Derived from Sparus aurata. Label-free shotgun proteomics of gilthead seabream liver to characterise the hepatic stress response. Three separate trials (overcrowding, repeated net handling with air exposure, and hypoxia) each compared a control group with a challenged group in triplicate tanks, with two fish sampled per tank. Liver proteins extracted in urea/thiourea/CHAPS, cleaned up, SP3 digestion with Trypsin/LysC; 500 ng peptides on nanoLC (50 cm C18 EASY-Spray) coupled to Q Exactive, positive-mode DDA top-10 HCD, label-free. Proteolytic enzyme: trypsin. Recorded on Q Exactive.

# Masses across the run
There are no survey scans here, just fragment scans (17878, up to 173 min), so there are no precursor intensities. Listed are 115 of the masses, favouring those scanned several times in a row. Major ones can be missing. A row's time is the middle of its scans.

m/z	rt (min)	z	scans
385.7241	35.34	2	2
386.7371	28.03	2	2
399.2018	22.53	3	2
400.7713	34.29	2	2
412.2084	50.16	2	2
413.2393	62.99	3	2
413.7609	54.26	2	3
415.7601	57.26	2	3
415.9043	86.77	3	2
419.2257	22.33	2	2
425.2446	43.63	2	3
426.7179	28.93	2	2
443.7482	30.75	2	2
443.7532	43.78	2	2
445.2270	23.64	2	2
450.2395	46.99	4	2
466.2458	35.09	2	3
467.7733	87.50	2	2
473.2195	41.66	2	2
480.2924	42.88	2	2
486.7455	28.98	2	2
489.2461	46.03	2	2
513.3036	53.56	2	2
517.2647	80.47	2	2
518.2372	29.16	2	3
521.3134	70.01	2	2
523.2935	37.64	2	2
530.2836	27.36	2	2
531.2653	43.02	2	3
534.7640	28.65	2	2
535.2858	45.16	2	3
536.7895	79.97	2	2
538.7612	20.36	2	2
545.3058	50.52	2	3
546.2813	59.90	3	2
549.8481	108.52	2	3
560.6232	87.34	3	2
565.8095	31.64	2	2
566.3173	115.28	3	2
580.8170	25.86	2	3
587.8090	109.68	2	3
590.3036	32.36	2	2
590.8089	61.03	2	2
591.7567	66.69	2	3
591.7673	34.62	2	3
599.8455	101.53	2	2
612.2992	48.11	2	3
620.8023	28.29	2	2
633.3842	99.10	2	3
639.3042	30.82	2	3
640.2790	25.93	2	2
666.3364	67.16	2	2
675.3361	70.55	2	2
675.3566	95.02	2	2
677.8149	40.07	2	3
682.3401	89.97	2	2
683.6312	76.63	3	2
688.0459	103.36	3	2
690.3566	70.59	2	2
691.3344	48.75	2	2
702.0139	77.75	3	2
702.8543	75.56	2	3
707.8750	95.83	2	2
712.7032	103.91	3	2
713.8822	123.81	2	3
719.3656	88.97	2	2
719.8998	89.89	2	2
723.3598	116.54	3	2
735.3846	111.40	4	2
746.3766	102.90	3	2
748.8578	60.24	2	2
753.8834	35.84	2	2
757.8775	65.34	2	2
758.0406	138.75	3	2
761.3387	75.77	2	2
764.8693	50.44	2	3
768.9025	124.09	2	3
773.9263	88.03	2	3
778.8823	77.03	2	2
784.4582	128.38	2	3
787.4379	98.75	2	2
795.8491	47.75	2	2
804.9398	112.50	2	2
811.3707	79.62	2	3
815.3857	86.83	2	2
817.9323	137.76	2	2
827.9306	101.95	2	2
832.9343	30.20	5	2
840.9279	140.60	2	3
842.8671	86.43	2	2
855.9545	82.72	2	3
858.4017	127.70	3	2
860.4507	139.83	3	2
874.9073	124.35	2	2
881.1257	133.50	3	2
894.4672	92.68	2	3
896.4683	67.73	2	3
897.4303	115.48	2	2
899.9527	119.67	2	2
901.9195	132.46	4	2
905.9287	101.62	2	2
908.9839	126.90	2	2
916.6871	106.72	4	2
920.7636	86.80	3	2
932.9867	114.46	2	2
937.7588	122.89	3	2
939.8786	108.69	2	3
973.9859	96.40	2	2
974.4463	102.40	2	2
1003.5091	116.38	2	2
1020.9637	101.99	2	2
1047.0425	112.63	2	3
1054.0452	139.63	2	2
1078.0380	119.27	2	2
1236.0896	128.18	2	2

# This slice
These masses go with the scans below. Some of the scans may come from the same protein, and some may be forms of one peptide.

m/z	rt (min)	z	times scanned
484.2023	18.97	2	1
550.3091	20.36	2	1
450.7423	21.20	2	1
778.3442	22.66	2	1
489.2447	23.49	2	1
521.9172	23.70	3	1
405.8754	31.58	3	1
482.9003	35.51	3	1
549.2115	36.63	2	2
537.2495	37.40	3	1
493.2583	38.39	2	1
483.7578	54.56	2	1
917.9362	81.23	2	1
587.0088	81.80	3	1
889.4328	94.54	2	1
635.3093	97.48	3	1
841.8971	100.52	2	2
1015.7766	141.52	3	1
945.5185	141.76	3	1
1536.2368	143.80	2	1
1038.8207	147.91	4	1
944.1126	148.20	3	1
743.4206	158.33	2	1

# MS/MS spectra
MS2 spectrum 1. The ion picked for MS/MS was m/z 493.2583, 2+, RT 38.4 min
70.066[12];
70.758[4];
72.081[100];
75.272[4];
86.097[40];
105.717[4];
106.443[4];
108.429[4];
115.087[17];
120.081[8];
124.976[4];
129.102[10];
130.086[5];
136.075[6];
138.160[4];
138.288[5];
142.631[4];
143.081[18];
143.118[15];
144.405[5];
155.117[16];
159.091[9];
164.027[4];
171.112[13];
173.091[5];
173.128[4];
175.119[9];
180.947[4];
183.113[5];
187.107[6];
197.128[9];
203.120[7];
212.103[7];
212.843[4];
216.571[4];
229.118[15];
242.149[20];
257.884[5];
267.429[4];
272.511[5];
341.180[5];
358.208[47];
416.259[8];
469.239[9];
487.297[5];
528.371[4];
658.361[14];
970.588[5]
Ranking: no reliable match

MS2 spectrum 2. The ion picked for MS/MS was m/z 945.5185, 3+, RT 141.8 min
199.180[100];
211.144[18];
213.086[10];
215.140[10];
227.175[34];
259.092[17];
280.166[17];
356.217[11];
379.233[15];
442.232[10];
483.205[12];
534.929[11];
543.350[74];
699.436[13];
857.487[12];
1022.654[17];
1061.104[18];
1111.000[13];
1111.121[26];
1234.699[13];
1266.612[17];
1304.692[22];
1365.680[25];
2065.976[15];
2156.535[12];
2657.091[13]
Ranking:
1. LIEEETGGEEVLEDRLPLLGVPLSVK	60%
Source protein: Fatty acid amide hydrolase 2b (faah2b, A0A671UG04), if the peptide is right
Assigned peaks:
199.180[100] "a2";
211.144[18] "int LP";
213.086[10] "?";
215.140[10] "y4-NH3++";
227.175[34] "b2";
259.092[17] "int EE";
280.166[17] "?";
356.217[11] "b3";
379.233[15] "?";
442.232[10] "?";
483.205[12] "?";
534.929[11] "?";
543.350[74] "y5";
699.436[13] "y7";
857.487[12] "?";
1022.654[17] "y10";
1061.104[18] "?";
1111.000[13] "?";
1111.121[26] "y21++";
1234.699[13] "?";
1266.612[17] "?";
1304.692[22] "y24++";
1365.680[25] "?";
2065.976[15] "?";
2156.535[12] "?";
2657.091[13] "?"

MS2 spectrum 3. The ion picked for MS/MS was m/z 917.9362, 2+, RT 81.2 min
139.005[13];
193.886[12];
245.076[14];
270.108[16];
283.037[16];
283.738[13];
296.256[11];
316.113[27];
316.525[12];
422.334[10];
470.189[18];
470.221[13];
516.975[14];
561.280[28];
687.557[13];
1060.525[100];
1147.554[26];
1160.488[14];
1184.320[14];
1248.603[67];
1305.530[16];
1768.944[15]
Ranking:
1. AEDATVTSPAVTMPTMGR	90%
Source protein: a variant or close relative of Methylmalonate-semialdehyde/malonate-semialdehyde dehydrogenase [acylating], mitochondrial (ALDH6A1, A0A671UE45)
Assigned peaks:
139.005[13] "?";
193.886[12] "?";
245.076[14] "int ED";
270.108[16] "?";
283.037[16] "?";
283.738[13] "?";
296.256[11] "?";
316.113[27] "b3";
316.525[12] "?";
422.334[10] "?";
470.189[18] "b5-H2O";
470.221[13] "?";
516.975[14] "?";
561.280[28] "y5";
687.557[13] "?";
1060.525[100] "y10";
1147.554[26] "y11";
1160.488[14] "?";
1184.320[14] "?";
1248.603[67] "y12";
1305.530[16] "?";
1768.944[15] "?"

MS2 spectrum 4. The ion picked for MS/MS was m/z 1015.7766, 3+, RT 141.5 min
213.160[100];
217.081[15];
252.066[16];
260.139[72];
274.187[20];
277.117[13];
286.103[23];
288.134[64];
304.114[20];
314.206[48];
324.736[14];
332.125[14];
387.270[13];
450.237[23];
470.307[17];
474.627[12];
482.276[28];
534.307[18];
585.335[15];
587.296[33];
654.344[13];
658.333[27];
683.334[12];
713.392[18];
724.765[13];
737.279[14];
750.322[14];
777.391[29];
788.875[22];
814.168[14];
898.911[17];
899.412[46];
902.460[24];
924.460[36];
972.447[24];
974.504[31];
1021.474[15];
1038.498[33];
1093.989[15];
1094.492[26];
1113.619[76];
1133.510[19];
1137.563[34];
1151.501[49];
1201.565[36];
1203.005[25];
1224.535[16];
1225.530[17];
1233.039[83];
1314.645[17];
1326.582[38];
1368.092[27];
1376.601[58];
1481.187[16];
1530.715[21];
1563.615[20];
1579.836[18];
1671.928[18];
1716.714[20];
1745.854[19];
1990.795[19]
Ranking: unassigned

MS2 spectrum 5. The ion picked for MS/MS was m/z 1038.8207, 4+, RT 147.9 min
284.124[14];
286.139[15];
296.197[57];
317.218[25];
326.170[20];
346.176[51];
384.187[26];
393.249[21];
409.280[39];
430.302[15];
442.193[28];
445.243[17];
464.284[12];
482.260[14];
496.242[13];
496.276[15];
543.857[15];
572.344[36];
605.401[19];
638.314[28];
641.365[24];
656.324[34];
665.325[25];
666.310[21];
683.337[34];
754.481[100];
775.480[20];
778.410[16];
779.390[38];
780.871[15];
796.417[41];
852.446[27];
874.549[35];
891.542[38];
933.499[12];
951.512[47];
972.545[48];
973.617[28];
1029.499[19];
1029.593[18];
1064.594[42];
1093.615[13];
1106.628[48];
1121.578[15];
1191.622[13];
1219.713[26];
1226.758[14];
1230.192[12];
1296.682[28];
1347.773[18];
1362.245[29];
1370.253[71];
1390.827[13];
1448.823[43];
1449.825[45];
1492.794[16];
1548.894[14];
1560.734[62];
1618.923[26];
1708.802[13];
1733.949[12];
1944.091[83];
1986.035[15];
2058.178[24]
Ranking:
1. VADSSPVPVVLYSVPANTGLELPLDAVTQLSQHPNILGLK	90%
Source protein: 4-hydroxy-2-oxoglutarate aldolase, mitochondrial (HOGA1, A0A671WT36)
Assigned peaks:
284.124[14] "?";
286.139[15] "b3";
296.197[57] "int VPV";
317.218[25] "y3";
326.170[20] "int PLD";
346.176[51] "?";
384.187[26] "int PANT";
393.249[21] "int PVPV";
409.280[39] "int PVVL";
430.302[15] "y4";
442.193[28] "b5-H2O";
445.243[17] "?";
464.284[12] "?";
482.260[14] "?";
496.242[13] "?";
496.276[15] "int PLDAV";
543.857[15] "?";
572.344[36] "int PVVLY";
605.401[19] "int PVPVVL";
638.314[28] "b7-H2O";
641.365[24] "?";
656.324[34] "b7";
665.325[25] "?";
666.310[21] "?";
683.337[34] "?";
754.481[100] "y7";
775.480[20] "?";
778.410[16] "?";
779.390[38] "?";
780.871[15] "?";
796.417[41] "?";
852.446[27] "b9";
874.549[35] "?";
891.542[38] "y8";
933.499[12] "b10-H2O";
951.512[47] "b10";
972.545[48] "y18++";
973.617[28] "?";
1029.499[19] "?";
1029.593[18] "?";
1064.594[42] "b11";
1093.615[13] "y20++";
1106.628[48] "y10";
1121.578[15] "?";
1191.622[13] "?";
1219.713[26] "y11";
1226.758[14] "?";
1230.192[12] "?";
1296.682[28] "b13-H2O";
1347.773[18] "y12";
1362.245[29] "?";
1370.253[71] "y26++";
1390.827[13] "?";
1448.823[43] "y13";
1449.825[45] "y13 isotope";
1492.794[16] "b15-H2O";
1548.894[14] "?";
1560.734[62] "?";
1618.923[26] "y15";
1708.802[13] "?";
1733.949[12] "y16";
1944.091[83] "y18";
1986.035[15] "?";
2058.178[24] "?"
Likely co-fragmented peptide: ILAHNLIVVIASYFPADFTPEAHVSFDK, charge 3, m/z 1038.88; its peaks: y4 496.242, b7 775.480, b8 874.549, b9 973.617, y9 1029.499, y14 1560.734

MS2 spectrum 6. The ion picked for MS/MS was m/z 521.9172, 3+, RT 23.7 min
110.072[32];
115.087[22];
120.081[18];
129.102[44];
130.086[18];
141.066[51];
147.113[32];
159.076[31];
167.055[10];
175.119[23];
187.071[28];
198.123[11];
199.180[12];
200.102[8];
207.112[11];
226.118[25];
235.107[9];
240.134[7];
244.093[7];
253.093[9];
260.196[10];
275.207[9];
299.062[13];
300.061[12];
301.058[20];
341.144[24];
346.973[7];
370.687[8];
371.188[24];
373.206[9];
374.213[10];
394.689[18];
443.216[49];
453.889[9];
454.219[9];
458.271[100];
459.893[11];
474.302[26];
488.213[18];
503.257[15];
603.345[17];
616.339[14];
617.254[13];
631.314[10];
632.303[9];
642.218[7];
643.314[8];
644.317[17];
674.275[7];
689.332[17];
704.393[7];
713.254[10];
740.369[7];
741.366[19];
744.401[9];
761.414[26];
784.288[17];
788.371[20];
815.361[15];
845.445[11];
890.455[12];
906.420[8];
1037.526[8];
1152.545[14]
Ranking:
1. ADPQDFEGTEAQKK	90%
Source protein: Beta-hexosaminidase (HEXB, A0A671W3X0)
Assigned peaks:
110.072[32] "?";
115.087[22] "?";
120.081[18] "immonium F";
129.102[44] "y1-H2O";
130.086[18] "y1-NH3";
141.066[51] "?";
147.113[32] "y1";
159.076[31] "a2";
167.055[10] "?";
175.119[23] "?";
187.071[28] "b2";
198.123[11] "?";
199.180[12] "?";
200.102[8] "?";
207.112[11] "?";
226.118[25] "?";
235.107[9] "?";
240.134[7] "?";
244.093[7] "?";
253.093[9] "?";
260.196[10] "?";
275.207[9] "y2";
299.062[13] "?";
300.061[12] "?";
301.058[20] "?";
341.144[24] "int DPQ";
346.973[7] "?";
370.687[8] "?";
371.188[24] "?";
373.206[9] "?";
374.213[10] "?";
394.689[18] "?";
443.216[49] "?";
453.889[9] "?";
454.219[9] "?";
458.271[100] "?";
459.893[11] "y12+++";
474.302[26] "y4";
488.213[18] "int PQDF";
503.257[15] "?";
603.345[17] "y5";
616.339[14] "?";
617.254[13] "int PQDFE";
631.314[10] "?";
632.303[9] "?";
642.218[7] "?";
643.314[8] "?";
644.317[17] "?";
674.275[7] "b6";
689.332[17] "y12++";
704.393[7] "y6";
713.254[10] "?";
740.369[7] "?";
741.366[19] "?";
744.401[9] "?";
761.414[26] "y7";
784.288[17] "?";
788.371[20] "?";
815.361[15] "?";
845.445[11] "?";
890.455[12] "y8";
906.420[8] "?";
1037.526[8] "y9";
1152.545[14] "y10"

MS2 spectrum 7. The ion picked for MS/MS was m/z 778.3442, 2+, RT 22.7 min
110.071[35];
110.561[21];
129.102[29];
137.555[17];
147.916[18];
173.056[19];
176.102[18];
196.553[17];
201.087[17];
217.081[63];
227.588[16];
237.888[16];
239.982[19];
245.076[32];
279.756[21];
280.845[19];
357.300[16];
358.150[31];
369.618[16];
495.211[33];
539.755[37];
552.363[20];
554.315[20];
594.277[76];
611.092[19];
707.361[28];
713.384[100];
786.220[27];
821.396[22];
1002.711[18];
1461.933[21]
Ranking:
1. GYHHVINQEAGDES	90%
Source protein: Lysosomal acid phosphatase (ACP2, A0A671U5Z9)
Assigned peaks:
110.071[35] "immonium H";
110.561[21] "?";
129.102[29] "?";
137.555[17] "?";
147.916[18] "?";
173.056[19] "?";
176.102[18] "?";
196.553[17] "?";
201.087[17] "?";
217.081[63] "y2-H2O";
227.588[16] "?";
237.888[16] "?";
239.982[19] "?";
245.076[32] "?";
279.756[21] "?";
280.845[19] "?";
357.300[16] "?";
358.150[31] "b3";
369.618[16] "?";
495.211[33] "b4";
539.755[37] "b9++";
552.363[20] "?";
554.315[20] "?";
594.277[76] "b5";
611.092[19] "?";
707.361[28] "b6";
713.384[100] "?";
786.220[27] "?";
821.396[22] "b7";
1002.711[18] "?";
1461.933[21] "?"

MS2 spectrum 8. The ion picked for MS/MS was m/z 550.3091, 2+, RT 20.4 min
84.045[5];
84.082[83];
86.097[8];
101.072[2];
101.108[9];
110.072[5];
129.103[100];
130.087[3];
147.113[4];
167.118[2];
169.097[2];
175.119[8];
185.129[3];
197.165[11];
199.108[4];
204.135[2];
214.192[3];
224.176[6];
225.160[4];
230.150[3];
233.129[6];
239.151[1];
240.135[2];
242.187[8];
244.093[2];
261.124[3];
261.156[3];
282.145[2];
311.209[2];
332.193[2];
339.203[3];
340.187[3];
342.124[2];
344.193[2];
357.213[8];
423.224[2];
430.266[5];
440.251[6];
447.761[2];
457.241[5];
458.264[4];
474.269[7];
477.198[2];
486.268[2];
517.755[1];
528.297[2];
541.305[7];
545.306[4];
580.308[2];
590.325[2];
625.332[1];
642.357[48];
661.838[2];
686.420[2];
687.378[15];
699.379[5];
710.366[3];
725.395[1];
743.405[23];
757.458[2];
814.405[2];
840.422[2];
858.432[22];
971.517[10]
Ranking:
1. KLDTPAPTTR	99%
Source protein: NADPH--cytochrome P450 reductase (POR, A0A671WZZ0)
Assigned peaks:
84.045[5] "?";
84.082[83] "immonium K-NH3";
86.097[8] "immonium L/I";
101.072[2] "?";
101.108[9] "a1";
110.072[5] "?";
129.103[100] "?";
130.087[3] "?";
147.113[4] "?";
167.118[2] "?";
169.097[2] "?";
175.119[8] "y1";
185.129[3] "?";
197.165[11] "?";
199.108[4] "?";
204.135[2] "?";
214.192[3] "a2";
224.176[6] "b2-H2O";
225.160[4] "b2-NH3";
230.150[3] "?";
233.129[6] "?";
239.151[1] "?";
240.135[2] "?";
242.187[8] "b2";
244.093[2] "?";
261.124[3] "?";
261.156[3] "?";
282.145[2] "?";
311.209[2] "?";
332.193[2] "?";
339.203[3] "b3-H2O";
340.187[3] "b3-NH3";
342.124[2] "?";
344.193[2] "?";
357.213[8] "b3";
423.224[2] "?";
430.266[5] "a4";
440.251[6] "b4-H2O";
447.761[2] "?";
457.241[5] "y4-NH3";
458.264[4] "b4";
474.269[7] "y4";
477.198[2] "?";
486.268[2] "?";
517.755[1] "?";
528.297[2] "?";
541.305[7] "parent-H2O++";
545.306[4] "y5";
580.308[2] "?";
590.325[2] "?";
625.332[1] "y6-NH3";
642.357[48] "y6";
661.838[2] "?";
686.420[2] "?";
687.378[15] "?";
699.379[5] "?";
710.366[3] "?";
725.395[1] "y7-H2O";
743.405[23] "y7";
757.458[2] "?";
814.405[2] "?";
840.422[2] "y8-H2O";
858.432[22] "y8";
971.517[10] "y9"

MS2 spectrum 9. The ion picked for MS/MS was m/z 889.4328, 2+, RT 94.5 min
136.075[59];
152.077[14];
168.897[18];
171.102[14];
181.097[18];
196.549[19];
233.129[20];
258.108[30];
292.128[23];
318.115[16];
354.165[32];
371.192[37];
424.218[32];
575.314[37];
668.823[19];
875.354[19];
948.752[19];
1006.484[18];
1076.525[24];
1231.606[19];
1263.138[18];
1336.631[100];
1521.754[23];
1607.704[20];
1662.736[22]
Ranking:
1. QELAPYADSLDSEALR	90%
Source protein: Apolipoprotein A-I-like (LOC115566756, A0A671WM32)
Assigned peaks:
136.075[59] "immonium Y";
152.077[14] "?";
168.897[18] "?";
171.102[14] "?";
181.097[18] "?";
196.549[19] "?";
233.129[20] "?";
258.108[30] "b2";
292.128[23] "?";
318.115[16] "?";
354.165[32] "b3-NH3";
371.192[37] "b3";
424.218[32] "b4-H2O";
575.314[37] "y5";
668.823[19] "y12++";
875.354[19] "?";
948.752[19] "?";
1006.484[18] "?";
1076.525[24] "y10";
1231.606[19] "?";
1263.138[18] "?";
1336.631[100] "y12";
1521.754[23] "?";
1607.704[20] "?";
1662.736[22] "?"

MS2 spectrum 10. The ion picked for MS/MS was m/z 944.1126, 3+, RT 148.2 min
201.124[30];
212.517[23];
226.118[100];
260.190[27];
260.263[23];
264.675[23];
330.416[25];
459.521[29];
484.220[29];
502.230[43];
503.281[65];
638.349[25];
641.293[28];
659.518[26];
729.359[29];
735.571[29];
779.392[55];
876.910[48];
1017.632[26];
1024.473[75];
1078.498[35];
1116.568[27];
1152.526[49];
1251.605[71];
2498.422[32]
Ranking:
1. LDQGMALFMAPQFEVQNMFEDQIK	90%
Source protein: Serpin family A member 10 (SERPINA10, A0A671W5J0)
Assigned peaks:
201.124[30] "a2";
212.517[23] "?";
226.118[100] "int PQ";
260.190[27] "?";
260.263[23] "?";
264.675[23] "?";
330.416[25] "?";
459.521[29] "?";
484.220[29] "?";
502.230[43] "int PQFE";
503.281[65] "y4";
638.349[25] "?";
641.293[28] "?";
659.518[26] "?";
729.359[29] "b7";
735.571[29] "?";
779.392[55] "y6";
876.910[48] "y14++";
1017.632[26] "?";
1024.473[75] "y8";
1078.498[35] "b10";
1116.568[27] "?";
1152.526[49] "y9";
1251.605[71] "y10";
2498.422[32] "?"

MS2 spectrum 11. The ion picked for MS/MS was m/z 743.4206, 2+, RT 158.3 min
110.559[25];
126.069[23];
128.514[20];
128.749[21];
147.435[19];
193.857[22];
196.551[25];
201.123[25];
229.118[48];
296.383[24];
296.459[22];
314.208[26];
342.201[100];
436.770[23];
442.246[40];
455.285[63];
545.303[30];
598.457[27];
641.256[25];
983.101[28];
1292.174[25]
Ranking: no peptide assigned

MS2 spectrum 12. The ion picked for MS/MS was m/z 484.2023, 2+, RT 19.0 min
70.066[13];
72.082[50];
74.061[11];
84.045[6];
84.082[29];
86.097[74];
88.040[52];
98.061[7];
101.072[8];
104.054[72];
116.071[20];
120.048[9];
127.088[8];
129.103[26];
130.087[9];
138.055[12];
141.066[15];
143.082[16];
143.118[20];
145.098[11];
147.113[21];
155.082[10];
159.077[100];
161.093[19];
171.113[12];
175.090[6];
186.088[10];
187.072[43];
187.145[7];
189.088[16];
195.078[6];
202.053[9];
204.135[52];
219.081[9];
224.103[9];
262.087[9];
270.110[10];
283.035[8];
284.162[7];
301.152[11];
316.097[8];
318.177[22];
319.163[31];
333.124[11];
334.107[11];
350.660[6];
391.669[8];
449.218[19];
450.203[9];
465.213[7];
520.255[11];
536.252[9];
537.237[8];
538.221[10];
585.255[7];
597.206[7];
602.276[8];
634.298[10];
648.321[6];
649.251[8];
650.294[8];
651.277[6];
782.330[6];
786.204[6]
Ranking:
1. DAM(+15.99)NAMNGK	98%
Source protein: Cold inducible RNA binding protein a (cirbpa, A0A671WTP3)
Assigned peaks:
70.066[13] "?";
72.082[50] "?";
74.061[11] "?";
84.045[6] "?";
84.082[29] "immonium K-NH3";
86.097[74] "?";
88.040[52] "a1";
98.061[7] "?";
101.072[8] "?";
104.054[72] "immonium M";
116.071[20] "?";
120.048[9] "?";
127.088[8] "?";
129.103[26] "y1-H2O";
130.087[9] "y1-NH3";
138.055[12] "?";
141.066[15] "?";
143.082[16] "?";
143.118[20] "?";
145.098[11] "?";
147.113[21] "y1";
155.082[10] "?";
159.077[100] "a2";
161.093[19] "?";
171.113[12] "?";
175.090[6] "?";
186.088[10] "int NA";
187.072[43] "b2";
187.145[7] "?";
189.088[16] "?";
195.078[6] "?";
202.053[9] "?";
204.135[52] "y2";
219.081[9] "int AM(+15.99)";
224.103[9] "?";
262.087[9] "int M(+15.99)N";
270.110[10] "b3-CH4SO";
283.035[8] "?";
284.162[7] "?";
301.152[11] "y3-NH3";
316.097[8] "b3-H2O";
318.177[22] "y3";
319.163[31] "?";
333.124[11] "int AM(+15.99)N";
334.107[11] "b3";
350.660[6] "?";
391.669[8] "?";
449.218[19] "y4";
450.203[9] "?";
465.213[7] "?";
520.255[11] "y5";
536.252[9] "?";
537.237[8] "?";
538.221[10] "?";
585.255[7] "?";
597.206[7] "?";
602.276[8] "?";
634.298[10] "y6";
648.321[6] "?";
649.251[8] "?";
650.294[8] "?";
651.277[6] "?";
782.330[6] "?";
786.204[6] "?"

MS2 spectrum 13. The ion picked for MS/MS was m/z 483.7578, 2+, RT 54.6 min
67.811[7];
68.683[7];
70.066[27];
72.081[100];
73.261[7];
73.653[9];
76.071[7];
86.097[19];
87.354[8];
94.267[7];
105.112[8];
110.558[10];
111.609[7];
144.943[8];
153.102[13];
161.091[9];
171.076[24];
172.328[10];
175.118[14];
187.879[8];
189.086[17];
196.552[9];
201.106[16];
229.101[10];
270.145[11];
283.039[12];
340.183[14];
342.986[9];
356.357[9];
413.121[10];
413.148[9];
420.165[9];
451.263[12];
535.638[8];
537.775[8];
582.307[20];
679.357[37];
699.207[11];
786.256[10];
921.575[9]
Ranking:
1. STVPMYIR	99%
Source protein: NADPH--cytochrome P450 reductase (POR, A0A671WZZ0)
Assigned peaks:
67.811[7] "?";
68.683[7] "?";
70.066[27] "immonium P";
72.081[100] "immonium V";
73.261[7] "?";
73.653[9] "?";
76.071[7] "?";
86.097[19] "immonium L/I";
87.354[8] "?";
94.267[7] "?";
105.112[8] "?";
110.558[10] "?";
111.609[7] "?";
144.943[8] "?";
153.102[13] "?";
161.091[9] "a2";
171.076[24] "b2-H2O";
172.328[10] "?";
175.118[14] "y1";
187.879[8] "?";
189.086[17] "b2";
196.552[9] "?";
201.106[16] "int PM-CO";
229.101[10] "int PM";
270.145[11] "b3-H2O";
283.039[12] "?";
340.183[14] "y5++";
342.986[9] "?";
356.357[9] "?";
413.121[10] "?";
413.148[9] "?";
420.165[9] "?";
451.263[12] "y3";
535.638[8] "?";
537.775[8] "?";
582.307[20] "y4";
679.357[37] "y5";
699.207[11] "?";
786.256[10] "?";
921.575[9] "?"

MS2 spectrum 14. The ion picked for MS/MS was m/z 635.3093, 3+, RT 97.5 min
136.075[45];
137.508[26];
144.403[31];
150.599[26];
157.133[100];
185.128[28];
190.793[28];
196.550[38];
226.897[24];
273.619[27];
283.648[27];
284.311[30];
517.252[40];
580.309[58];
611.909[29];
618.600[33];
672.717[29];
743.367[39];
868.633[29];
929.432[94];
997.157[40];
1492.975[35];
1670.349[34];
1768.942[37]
Ranking:
1. AISFVGSNQAGEYIYER	90%
Source protein: Methylmalonate-semialdehyde/malonate-semialdehyde dehydrogenase [acylating], mitochondrial (ALDH6A1, A0A671UE45)
Assigned peaks:
136.075[45] "immonium Y";
137.508[26] "?";
144.403[31] "?";
150.599[26] "?";
157.133[100] "a2";
185.128[28] "b2";
190.793[28] "?";
196.550[38] "?";
226.897[24] "?";
273.619[27] "?";
283.648[27] "?";
284.311[30] "?";
517.252[40] "?";
580.309[58] "y4";
611.909[29] "?";
618.600[33] "?";
672.717[29] "?";
743.367[39] "y5";
868.633[29] "?";
929.432[94] "y7";
997.157[40] "?";
1492.975[35] "?";
1670.349[34] "?";
1768.942[37] "?"

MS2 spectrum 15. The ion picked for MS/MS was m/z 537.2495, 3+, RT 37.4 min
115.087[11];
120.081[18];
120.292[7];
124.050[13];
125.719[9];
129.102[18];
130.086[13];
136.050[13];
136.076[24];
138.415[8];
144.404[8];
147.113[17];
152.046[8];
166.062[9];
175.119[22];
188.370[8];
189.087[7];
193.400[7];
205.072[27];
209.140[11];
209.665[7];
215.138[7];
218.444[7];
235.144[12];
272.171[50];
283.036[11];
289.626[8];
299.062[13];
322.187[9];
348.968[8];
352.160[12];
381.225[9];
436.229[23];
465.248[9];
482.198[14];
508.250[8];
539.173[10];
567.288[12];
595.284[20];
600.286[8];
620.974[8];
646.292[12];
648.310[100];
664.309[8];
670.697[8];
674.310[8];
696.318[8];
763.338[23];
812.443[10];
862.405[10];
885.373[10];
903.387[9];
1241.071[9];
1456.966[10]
Ranking: no confident match

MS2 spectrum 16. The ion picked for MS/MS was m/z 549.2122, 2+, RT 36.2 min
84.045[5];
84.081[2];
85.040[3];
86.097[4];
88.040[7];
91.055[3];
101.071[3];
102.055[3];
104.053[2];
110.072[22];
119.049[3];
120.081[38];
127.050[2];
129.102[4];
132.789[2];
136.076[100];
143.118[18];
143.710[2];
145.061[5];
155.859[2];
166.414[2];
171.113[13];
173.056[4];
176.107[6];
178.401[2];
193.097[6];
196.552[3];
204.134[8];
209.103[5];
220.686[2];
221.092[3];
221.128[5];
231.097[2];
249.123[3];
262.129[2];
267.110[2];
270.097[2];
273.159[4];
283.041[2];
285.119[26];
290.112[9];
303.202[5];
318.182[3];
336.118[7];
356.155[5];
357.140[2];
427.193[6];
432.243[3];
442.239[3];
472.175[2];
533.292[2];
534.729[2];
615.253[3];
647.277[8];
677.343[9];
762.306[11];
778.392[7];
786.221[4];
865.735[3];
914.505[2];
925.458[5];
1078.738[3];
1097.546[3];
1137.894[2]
Ranking:
1. DGYDGYAAHE	99%
Source protein: Cold inducible RNA binding protein a (cirbpa, A0A671WTP3)
Assigned peaks:
84.045[5] "immonium E-H2O";
84.081[2] "?";
85.040[3] "?";
86.097[4] "?";
88.040[7] "a1";
91.055[3] "?";
101.071[3] "?";
102.055[3] "immonium E";
104.053[2] "?";
110.072[22] "immonium H";
119.049[3] "?";
120.081[38] "?";
127.050[2] "?";
129.102[4] "?";
132.789[2] "?";
136.076[100] "immonium Y";
143.118[18] "?";
143.710[2] "?";
145.061[5] "a2";
155.859[2] "?";
166.414[2] "?";
171.113[13] "?";
173.056[4] "b2";
176.107[6] "?";
178.401[2] "?";
193.097[6] "int GY-CO";
196.552[3] "?";
204.134[8] "?";
209.103[5] "int AH";
220.686[2] "?";
221.092[3] "int GY";
221.128[5] "?";
231.097[2] "?";
249.123[3] "?";
262.129[2] "?";
267.110[2] "y2-H2O";
270.097[2] "?";
273.159[4] "?";
283.041[2] "?";
285.119[26] "y2";
290.112[9] "?";
303.202[5] "?";
318.182[3] "?";
336.118[7] "b3";
356.155[5] "y3";
357.140[2] "?";
427.193[6] "y4";
432.243[3] "?";
442.239[3] "?";
472.175[2] "?";
533.292[2] "?";
534.729[2] "?";
615.253[3] "?";
647.277[8] "y6";
677.343[9] "?";
762.306[11] "y7";
778.392[7] "?";
786.221[4] "?";
865.735[3] "?";
914.505[2] "?";
925.458[5] "?";
1078.738[3] "?";
1097.546[3] "?";
1137.894[2] "?"

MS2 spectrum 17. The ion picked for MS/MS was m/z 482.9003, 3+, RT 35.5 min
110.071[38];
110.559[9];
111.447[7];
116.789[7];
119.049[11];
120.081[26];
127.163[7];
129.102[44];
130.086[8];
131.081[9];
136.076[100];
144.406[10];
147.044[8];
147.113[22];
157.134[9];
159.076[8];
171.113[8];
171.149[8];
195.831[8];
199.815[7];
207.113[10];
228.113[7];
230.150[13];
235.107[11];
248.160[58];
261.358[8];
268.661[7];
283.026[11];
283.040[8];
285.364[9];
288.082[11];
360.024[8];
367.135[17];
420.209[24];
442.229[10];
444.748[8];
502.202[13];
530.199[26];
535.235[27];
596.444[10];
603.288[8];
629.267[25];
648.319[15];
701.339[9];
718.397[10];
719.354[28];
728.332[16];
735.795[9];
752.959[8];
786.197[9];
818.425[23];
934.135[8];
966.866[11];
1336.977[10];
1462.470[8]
Ranking:
1. YNDHVVALDGDTK	99%
Source protein: Transketolase (TKT, A0A671VZ43)
Assigned peaks:
110.071[38] "immonium H";
110.559[9] "?";
111.447[7] "?";
116.789[7] "?";
119.049[11] "?";
120.081[26] "?";
127.163[7] "?";
129.102[44] "y1-H2O";
130.086[8] "y1-NH3";
131.081[9] "?";
136.076[100] "immonium Y";
144.406[10] "?";
147.044[8] "?";
147.113[22] "y1";
157.134[9] "?";
159.076[8] "?";
171.113[8] "int VA";
171.149[8] "?";
195.831[8] "?";
199.815[7] "?";
207.113[10] "?";
228.113[7] "?";
230.150[13] "y2-H2O";
235.107[11] "?";
248.160[58] "y2";
261.358[8] "?";
268.661[7] "?";
283.026[11] "?";
283.040[8] "?";
285.364[9] "?";
288.082[11] "int DGD";
360.024[8] "?";
367.135[17] "int NDH";
420.209[24] "y4";
442.229[10] "?";
444.748[8] "?";
502.202[13] "a4";
530.199[26] "b4";
535.235[27] "y5";
596.444[10] "?";
603.288[8] "?";
629.267[25] "b5";
648.319[15] "y6";
701.339[9] "y7-H2O";
718.397[10] "?";
719.354[28] "y7";
728.332[16] "b6";
735.795[9] "?";
752.959[8] "?";
786.197[9] "?";
818.425[23] "y8";
934.135[8] "?";
966.866[11] "?";
1336.977[10] "?";
1462.470[8] "?"

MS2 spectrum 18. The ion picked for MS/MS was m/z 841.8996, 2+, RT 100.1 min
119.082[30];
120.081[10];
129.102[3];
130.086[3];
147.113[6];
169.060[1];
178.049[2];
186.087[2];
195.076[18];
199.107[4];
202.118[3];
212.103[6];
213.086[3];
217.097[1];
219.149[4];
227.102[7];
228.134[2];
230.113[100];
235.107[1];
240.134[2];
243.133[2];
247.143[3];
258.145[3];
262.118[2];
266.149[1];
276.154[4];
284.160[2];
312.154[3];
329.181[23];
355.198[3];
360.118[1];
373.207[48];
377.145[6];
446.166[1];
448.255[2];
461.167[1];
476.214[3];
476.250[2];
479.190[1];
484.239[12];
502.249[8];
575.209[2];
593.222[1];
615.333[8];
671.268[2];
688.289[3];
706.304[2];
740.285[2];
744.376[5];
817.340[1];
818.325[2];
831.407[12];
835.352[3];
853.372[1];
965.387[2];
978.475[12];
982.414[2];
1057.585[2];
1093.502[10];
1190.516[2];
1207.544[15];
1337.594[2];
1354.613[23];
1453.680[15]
Ranking:
1. TQVFNDFSELEPEK	99%
Source protein: Alpha-1,4 glucan phosphorylase (PYGL, A0A671WEA0)
Assigned peaks:
119.082[30] "?";
120.081[10] "immonium F";
129.102[3] "y1-H2O";
130.086[3] "y1-NH3";
147.113[6] "y1";
169.060[1] "?";
178.049[2] "?";
186.087[2] "?";
195.076[18] "?";
199.107[4] "int EP-CO";
202.118[3] "a2";
212.103[6] "b2-H2O";
213.086[3] "b2-NH3";
217.097[1] "int FS-H2O";
219.149[4] "int VF-CO";
227.102[7] "int EP";
228.134[2] "int QV";
230.113[100] "b2";
235.107[1] "int FS";
240.134[2] "?";
243.133[2] "int EL";
247.143[3] "int VF";
258.145[3] "y2-H2O";
262.118[2] "int FN";
266.149[1] "?";
276.154[4] "y2";
284.160[2] "?";
312.154[3] "b3-NH3";
329.181[23] "b3";
355.198[3] "y3-H2O";
360.118[1] "?";
373.207[48] "y3";
377.145[6] "int FND";
446.166[1] "?";
448.255[2] "a4";
461.167[1] "?";
476.214[3] "int VFND";
476.250[2] "b4";
479.190[1] "?";
484.239[12] "y4-H2O";
502.249[8] "y4";
575.209[2] "?";
593.222[1] "?";
615.333[8] "y5";
671.268[2] "?";
688.289[3] "b6-NH3";
706.304[2] "?";
740.285[2] "?";
744.376[5] "y6";
817.340[1] "?";
818.325[2] "?";
831.407[12] "y7";
835.352[3] "b7-NH3";
853.372[1] "?";
965.387[2] "?";
978.475[12] "y8";
982.414[2] "?";
1057.585[2] "?";
1093.502[10] "y9";
1190.516[2] "y10-NH3";
1207.544[15] "y10";
1337.594[2] "y11-NH3";
1354.613[23] "y11";
1453.680[15] "y12"

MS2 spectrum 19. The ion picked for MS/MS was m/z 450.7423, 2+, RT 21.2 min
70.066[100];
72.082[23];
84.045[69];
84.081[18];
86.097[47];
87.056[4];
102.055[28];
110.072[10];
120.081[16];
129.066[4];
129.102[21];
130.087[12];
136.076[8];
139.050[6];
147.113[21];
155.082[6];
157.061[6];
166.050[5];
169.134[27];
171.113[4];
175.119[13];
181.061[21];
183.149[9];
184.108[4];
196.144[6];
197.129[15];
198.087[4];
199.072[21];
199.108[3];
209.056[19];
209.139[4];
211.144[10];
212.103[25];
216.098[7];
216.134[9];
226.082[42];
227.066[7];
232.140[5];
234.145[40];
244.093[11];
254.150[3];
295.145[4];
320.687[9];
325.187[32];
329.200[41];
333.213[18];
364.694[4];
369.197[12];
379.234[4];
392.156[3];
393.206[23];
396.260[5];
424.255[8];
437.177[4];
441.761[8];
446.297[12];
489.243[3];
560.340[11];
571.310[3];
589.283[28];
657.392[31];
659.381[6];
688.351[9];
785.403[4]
Ranking:
1. ENPNLVSK	95%
Source protein: Carboxypeptidase A1 (CPA1, A0A671V097)
Assigned peaks:
70.066[100] "immonium P";
72.082[23] "immonium V";
84.045[69] "immonium E-H2O";
84.081[18] "immonium K-NH3";
86.097[47] "immonium L/I";
87.056[4] "immonium N";
102.055[28] "a1";
110.072[10] "?";
120.081[16] "?";
129.066[4] "?";
129.102[21] "y1-H2O";
130.087[12] "y1-NH3";
136.076[8] "?";
139.050[6] "?";
147.113[21] "y1";
155.082[6] "?";
157.061[6] "?";
166.050[5] "?";
169.134[27] "?";
171.113[4] "?";
175.119[13] "?";
181.061[21] "?";
183.149[9] "?";
184.108[4] "int NP-CO";
196.144[6] "?";
197.129[15] "?";
198.087[4] "?";
199.072[21] "?";
199.108[3] "?";
209.056[19] "?";
209.139[4] "?";
211.144[10] "?";
212.103[25] "int NP";
216.098[7] "a2";
216.134[9] "y2-H2O";
226.082[42] "b2-H2O";
227.066[7] "b2-NH3";
232.140[5] "?";
234.145[40] "y2";
244.093[11] "b2";
254.150[3] "?";
295.145[4] "?";
320.687[9] "y6-NH3++";
325.187[32] "int PNL";
329.200[41] "y6++";
333.213[18] "y3";
364.694[4] "?";
369.197[12] "?";
379.234[4] "?";
392.156[3] "?";
393.206[23] "?";
396.260[5] "?";
424.255[8] "int PNLV";
437.177[4] "b4-H2O";
441.761[8] "?";
446.297[12] "y4";
489.243[3] "?";
560.340[11] "y5";
571.310[3] "?";
589.283[28] "?";
657.392[31] "y6";
659.381[6] "?";
688.351[9] "?";
785.403[4] "?"

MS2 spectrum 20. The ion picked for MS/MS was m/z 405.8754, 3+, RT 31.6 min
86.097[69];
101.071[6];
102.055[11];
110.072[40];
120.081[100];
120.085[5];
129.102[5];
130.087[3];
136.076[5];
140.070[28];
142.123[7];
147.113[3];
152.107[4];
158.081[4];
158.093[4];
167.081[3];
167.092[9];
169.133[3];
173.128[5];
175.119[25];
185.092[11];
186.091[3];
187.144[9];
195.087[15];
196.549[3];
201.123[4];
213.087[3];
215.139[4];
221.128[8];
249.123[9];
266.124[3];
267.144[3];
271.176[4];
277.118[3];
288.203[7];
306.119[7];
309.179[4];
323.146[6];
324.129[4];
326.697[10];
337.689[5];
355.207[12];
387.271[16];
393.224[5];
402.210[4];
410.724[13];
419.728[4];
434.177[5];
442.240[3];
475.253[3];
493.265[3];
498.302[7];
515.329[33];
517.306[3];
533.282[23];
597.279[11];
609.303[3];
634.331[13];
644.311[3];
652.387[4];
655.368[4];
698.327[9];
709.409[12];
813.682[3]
Ranking:
1. ETFEGHQVLR	99%
Source protein: a variant or close relative of Carboxypeptidase A1 (CPA1, A0A671V097)
Assigned peaks:
86.097[69] "immonium L/I";
101.071[6] "immonium Q";
102.055[11] "a1";
110.072[40] "immonium H";
120.081[100] "immonium F";
120.085[5] "?";
129.102[5] "?";
130.087[3] "?";
136.076[5] "?";
140.070[28] "?";
142.123[7] "?";
147.113[3] "?";
152.107[4] "?";
158.081[4] "?";
158.093[4] "y1-NH3";
167.081[3] "?";
167.092[9] "int GH-CO";
169.133[3] "?";
173.128[5] "?";
175.119[25] "y1";
185.092[11] "?";
186.091[3] "?";
187.144[9] "?";
195.087[15] "int GH";
196.549[3] "?";
201.123[4] "?";
213.087[3] "b2-H2O";
215.139[4] "?";
221.128[8] "int TF-CO";
249.123[9] "int TF";
266.124[3] "int HQ";
267.144[3] "?";
271.176[4] "y2-NH3";
277.118[3] "int FE";
288.203[7] "y2";
306.119[7] "int EGH-H2O";
309.179[4] "?";
323.146[6] "int GHQ";
324.129[4] "int EGH";
326.697[10] "y5++";
337.689[5] "?";
355.207[12] "y6++";
387.271[16] "y3";
393.224[5] "?";
402.210[4] "?";
410.724[13] "y7-H2O++";
419.728[4] "y7++";
434.177[5] "?";
442.240[3] "?";
475.253[3] "?";
493.265[3] "y8++";
498.302[7] "y4-NH3";
515.329[33] "y4";
517.306[3] "?";
533.282[23] "?";
597.279[11] "?";
609.303[3] "?";
634.331[13] "?";
644.311[3] "?";
652.387[4] "y5";
655.368[4] "?";
698.327[9] "?";
709.409[12] "y6";
813.682[3] "?"

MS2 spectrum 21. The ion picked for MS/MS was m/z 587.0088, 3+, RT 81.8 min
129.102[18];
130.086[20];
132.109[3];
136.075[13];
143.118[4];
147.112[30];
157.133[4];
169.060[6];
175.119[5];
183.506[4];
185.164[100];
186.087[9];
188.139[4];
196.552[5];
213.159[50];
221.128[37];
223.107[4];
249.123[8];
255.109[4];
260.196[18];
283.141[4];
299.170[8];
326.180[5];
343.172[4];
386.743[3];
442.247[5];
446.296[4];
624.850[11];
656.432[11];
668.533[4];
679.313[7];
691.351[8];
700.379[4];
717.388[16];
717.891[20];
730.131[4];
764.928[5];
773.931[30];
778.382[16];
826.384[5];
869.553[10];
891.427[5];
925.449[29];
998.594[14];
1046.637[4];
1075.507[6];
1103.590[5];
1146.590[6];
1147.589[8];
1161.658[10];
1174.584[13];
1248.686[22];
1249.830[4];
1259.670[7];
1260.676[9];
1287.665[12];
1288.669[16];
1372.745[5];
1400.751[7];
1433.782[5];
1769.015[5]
Ranking:
1. IVIGQSYEGRPLSVLK	99%
Source protein: Carboxypeptidase A1 (CPA1, A0A671V097)
Assigned peaks:
129.102[18] "y1-H2O";
130.086[20] "y1-NH3";
132.109[3] "?";
136.075[13] "immonium Y";
143.118[4] "?";
147.112[30] "y1";
157.133[4] "?";
169.060[6] "?";
175.119[5] "?";
183.506[4] "?";
185.164[100] "a2";
186.087[9] "int GQ";
188.139[4] "?";
196.552[5] "?";
213.159[50] "b2";
221.128[37] "?";
223.107[4] "?";
249.123[8] "?";
255.109[4] "?";
260.196[18] "y2";
283.141[4] "?";
299.170[8] "int IGQ";
326.180[5] "?";
343.172[4] "int EGR";
386.743[3] "?";
442.247[5] "?";
446.296[4] "y4";
624.850[11] "y11++";
656.432[11] "y6";
668.533[4] "?";
679.313[7] "?";
691.351[8] "?";
700.379[4] "?";
717.388[16] "y13++";
717.891[20] "y13++ isotope";
730.131[4] "?";
764.928[5] "y14-H2O++";
773.931[30] "y14++";
778.382[16] "?";
826.384[5] "?";
869.553[10] "y8";
891.427[5] "?";
925.449[29] "?";
998.594[14] "y9";
1046.637[4] "?";
1075.507[6] "?";
1103.590[5] "b10";
1146.590[6] "?";
1147.589[8] "?";
1161.658[10] "y10";
1174.584[13] "?";
1248.686[22] "y11";
1249.830[4] "?";
1259.670[7] "?";
1260.676[9] "?";
1287.665[12] "?";
1288.669[16] "?";
1372.745[5] "?";
1400.751[7] "b13";
1433.782[5] "y13";
1769.015[5] "?"

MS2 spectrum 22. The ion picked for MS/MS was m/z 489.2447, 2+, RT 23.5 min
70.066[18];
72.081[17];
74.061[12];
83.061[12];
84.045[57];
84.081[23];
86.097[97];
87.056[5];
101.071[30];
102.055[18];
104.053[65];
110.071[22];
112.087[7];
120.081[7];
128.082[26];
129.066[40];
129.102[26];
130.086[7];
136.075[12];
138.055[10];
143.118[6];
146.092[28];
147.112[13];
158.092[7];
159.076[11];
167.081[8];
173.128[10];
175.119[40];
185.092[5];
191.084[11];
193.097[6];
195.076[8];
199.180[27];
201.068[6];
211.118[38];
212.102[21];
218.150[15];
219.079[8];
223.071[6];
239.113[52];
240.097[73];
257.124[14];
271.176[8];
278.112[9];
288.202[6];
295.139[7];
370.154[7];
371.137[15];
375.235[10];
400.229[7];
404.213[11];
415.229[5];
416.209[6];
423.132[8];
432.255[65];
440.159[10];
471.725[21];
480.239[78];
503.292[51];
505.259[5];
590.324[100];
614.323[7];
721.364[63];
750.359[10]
Ranking:
1. QQMSAGSLR	99%
Source protein: Probable imidazolonepropionase (AMDHD1, A0A671WWB4)
Assigned peaks:
70.066[18] "?";
72.081[17] "?";
74.061[12] "?";
83.061[12] "?";
84.045[57] "immonium Q-NH3";
84.081[23] "?";
86.097[97] "immonium L/I";
87.056[5] "?";
101.071[30] "a1";
102.055[18] "?";
104.053[65] "immonium M";
110.071[22] "?";
112.087[7] "immonium R-NH3";
120.081[7] "?";
128.082[26] "?";
129.066[40] "int AG";
129.102[26] "?";
130.086[7] "?";
136.075[12] "?";
138.055[10] "?";
143.118[6] "?";
146.092[28] "?";
147.112[13] "?";
158.092[7] "y1-NH3";
159.076[11] "int SA";
167.081[8] "?";
173.128[10] "?";
175.119[40] "y1";
185.092[5] "?";
191.084[11] "int MS-CO";
193.097[6] "?";
195.076[8] "?";
199.180[27] "?";
201.068[6] "int MS-H2O";
211.118[38] "?";
212.102[21] "?";
218.150[15] "?";
219.079[8] "int MS";
223.071[6] "?";
239.113[52] "b2-H2O";
240.097[73] "b2-NH3";
257.124[14] "b2";
271.176[8] "y2-NH3";
278.112[9] "?";
288.202[6] "y2";
295.139[7] "?";
370.154[7] "b3-H2O";
371.137[15] "b3-NH3";
375.235[10] "y3";
400.229[7] "?";
404.213[11] "?";
415.229[5] "y4-NH3";
416.209[6] "y8-H2O++";
423.132[8] "?";
432.255[65] "y4";
440.159[10] "?";
471.725[21] "?";
480.239[78] "parent-H2O++";
503.292[51] "y5";
505.259[5] "?";
590.324[100] "y6";
614.323[7] "?";
721.364[63] "y7";
750.359[10] "?"

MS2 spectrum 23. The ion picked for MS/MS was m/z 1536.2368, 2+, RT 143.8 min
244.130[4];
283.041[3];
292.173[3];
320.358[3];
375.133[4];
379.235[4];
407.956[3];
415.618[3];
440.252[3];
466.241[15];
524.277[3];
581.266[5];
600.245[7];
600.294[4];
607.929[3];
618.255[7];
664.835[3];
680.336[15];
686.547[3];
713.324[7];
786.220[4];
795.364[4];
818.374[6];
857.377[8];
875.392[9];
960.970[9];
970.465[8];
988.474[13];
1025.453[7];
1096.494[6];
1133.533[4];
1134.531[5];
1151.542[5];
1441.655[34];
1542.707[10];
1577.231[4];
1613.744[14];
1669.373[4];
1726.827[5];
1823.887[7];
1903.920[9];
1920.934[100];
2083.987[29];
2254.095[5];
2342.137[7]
Ranking:
1. TAAAGMDLSGIYPPIATPFTATEDVDYQR	99%
Source protein: 4-hydroxy-2-oxoglutarate aldolase, mitochondrial (HOGA1, A0A671WT36)
Assigned peaks:
244.130[4] "b3";
283.041[3] "?";
292.173[3] "?";
320.358[3] "?";
375.133[4] "int AGMD";
379.235[4] "int PPIA";
407.956[3] "?";
415.618[3] "?";
440.252[3] "?";
466.241[15] "y3";
524.277[3] "?";
581.266[5] "y4";
600.245[7] "b7-H2O";
600.294[4] "?";
607.929[3] "?";
618.255[7] "b7";
664.835[3] "?";
680.336[15] "y5";
686.547[3] "?";
713.324[7] "b8-H2O";
786.220[4] "?";
795.364[4] "y6";
818.374[6] "b9";
857.377[8] "b10-H2O";
875.392[9] "b10";
960.970[9] "y17++";
970.465[8] "b11-H2O";
988.474[13] "b11";
1025.453[7] "y8";
1096.494[6] "y9";
1133.533[4] "b12-H2O";
1134.531[5] "b12-H2O isotope";
1151.542[5] "b12";
1441.655[34] "y12";
1542.707[10] "y13";
1577.231[4] "?";
1613.744[14] "y14";
1669.373[4] "?";
1726.827[5] "y15";
1823.887[7] "y16";
1903.920[9] "y17-NH3";
1920.934[100] "y17";
2083.987[29] "y18";
2254.095[5] "y20";
2342.137[7] "?"

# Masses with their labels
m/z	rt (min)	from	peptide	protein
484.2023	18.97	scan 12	DAM(+15.99)NAMNGK	cirbpa
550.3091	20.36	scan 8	KLDTPAPTTR	POR
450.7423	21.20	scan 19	ENPNLVSK	CPA1
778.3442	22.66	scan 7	GYHHVINQEAGDES	ACP2
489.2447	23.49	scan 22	QQMSAGSLR	AMDHD1
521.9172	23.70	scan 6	ADPQDFEGTEAQKK	HEXB
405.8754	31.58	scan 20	ETFEGHQVLR	a variant or close relative of CPA1
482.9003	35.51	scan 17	YNDHVVALDGDTK	TKT
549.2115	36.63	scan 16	DGYDGYAAHE	cirbpa
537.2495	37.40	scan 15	no label	-
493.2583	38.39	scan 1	no label	-
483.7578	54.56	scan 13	STVPMYIR	POR
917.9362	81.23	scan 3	AEDATVTSPAVTMPTMGR	a variant or close relative of ALDH6A1
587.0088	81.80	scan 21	IVIGQSYEGRPLSVLK	CPA1
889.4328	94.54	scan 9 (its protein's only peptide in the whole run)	QELAPYADSLDSEALR	Apolipoprotein A-I-like (A0A671WM32) (rests on one peptide)
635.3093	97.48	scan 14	AISFVGSNQAGEYIYER	ALDH6A1
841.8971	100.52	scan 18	TQVFNDFSELEPEK	PYGL
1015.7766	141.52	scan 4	no label	-
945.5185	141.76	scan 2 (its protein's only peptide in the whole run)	LIEEETGGEEVLEDRLPLLGVPLSVK (uncertain)	faah2b, if the peptide is right (rests on one peptide)
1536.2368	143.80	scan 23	TAAAGMDLSGIYPPIATPFTATEDVDYQR	HOGA1
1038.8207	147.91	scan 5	VADSSPVPVVLYSVPANTGLELPLDAVTQLSQHPNILGLK	HOGA1
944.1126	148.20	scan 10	LDQGMALFMAPQFEVQNMFEDQIK	SERPINA10
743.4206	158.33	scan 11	no label	-

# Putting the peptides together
- Scans 3 and 14: 2 peptides of Methylmalonate-semialdehyde/malonate-semialdehyde dehydrogenase [acylating], mitochondrial (ALDH6A1, A0A671UE45) or of its close relatives.
- Scans 5 and 23: 2 peptides of 4-hydroxy-2-oxoglutarate aldolase, mitochondrial (HOGA1, A0A671WT36). These scans cover residues 29-57 and 158-197 of its 328 residues.
- Scans 8 and 13: 2 peptides of NADPH--cytochrome P450 reductase (POR, A0A671WZZ0). These scans cover residues 58-67 and 509-516 of its 680 residues.
- Scans 12 and 16: 2 peptides of Cold inducible RNA binding protein a (cirbpa, A0A671WTP3). These scans cover residues 61-69 and 173-182 of its 182 residues.
- Scans 19, 20 and 21: 3 peptides of Carboxypeptidase A1 (CPA1, A0A671V097) or of its close relatives.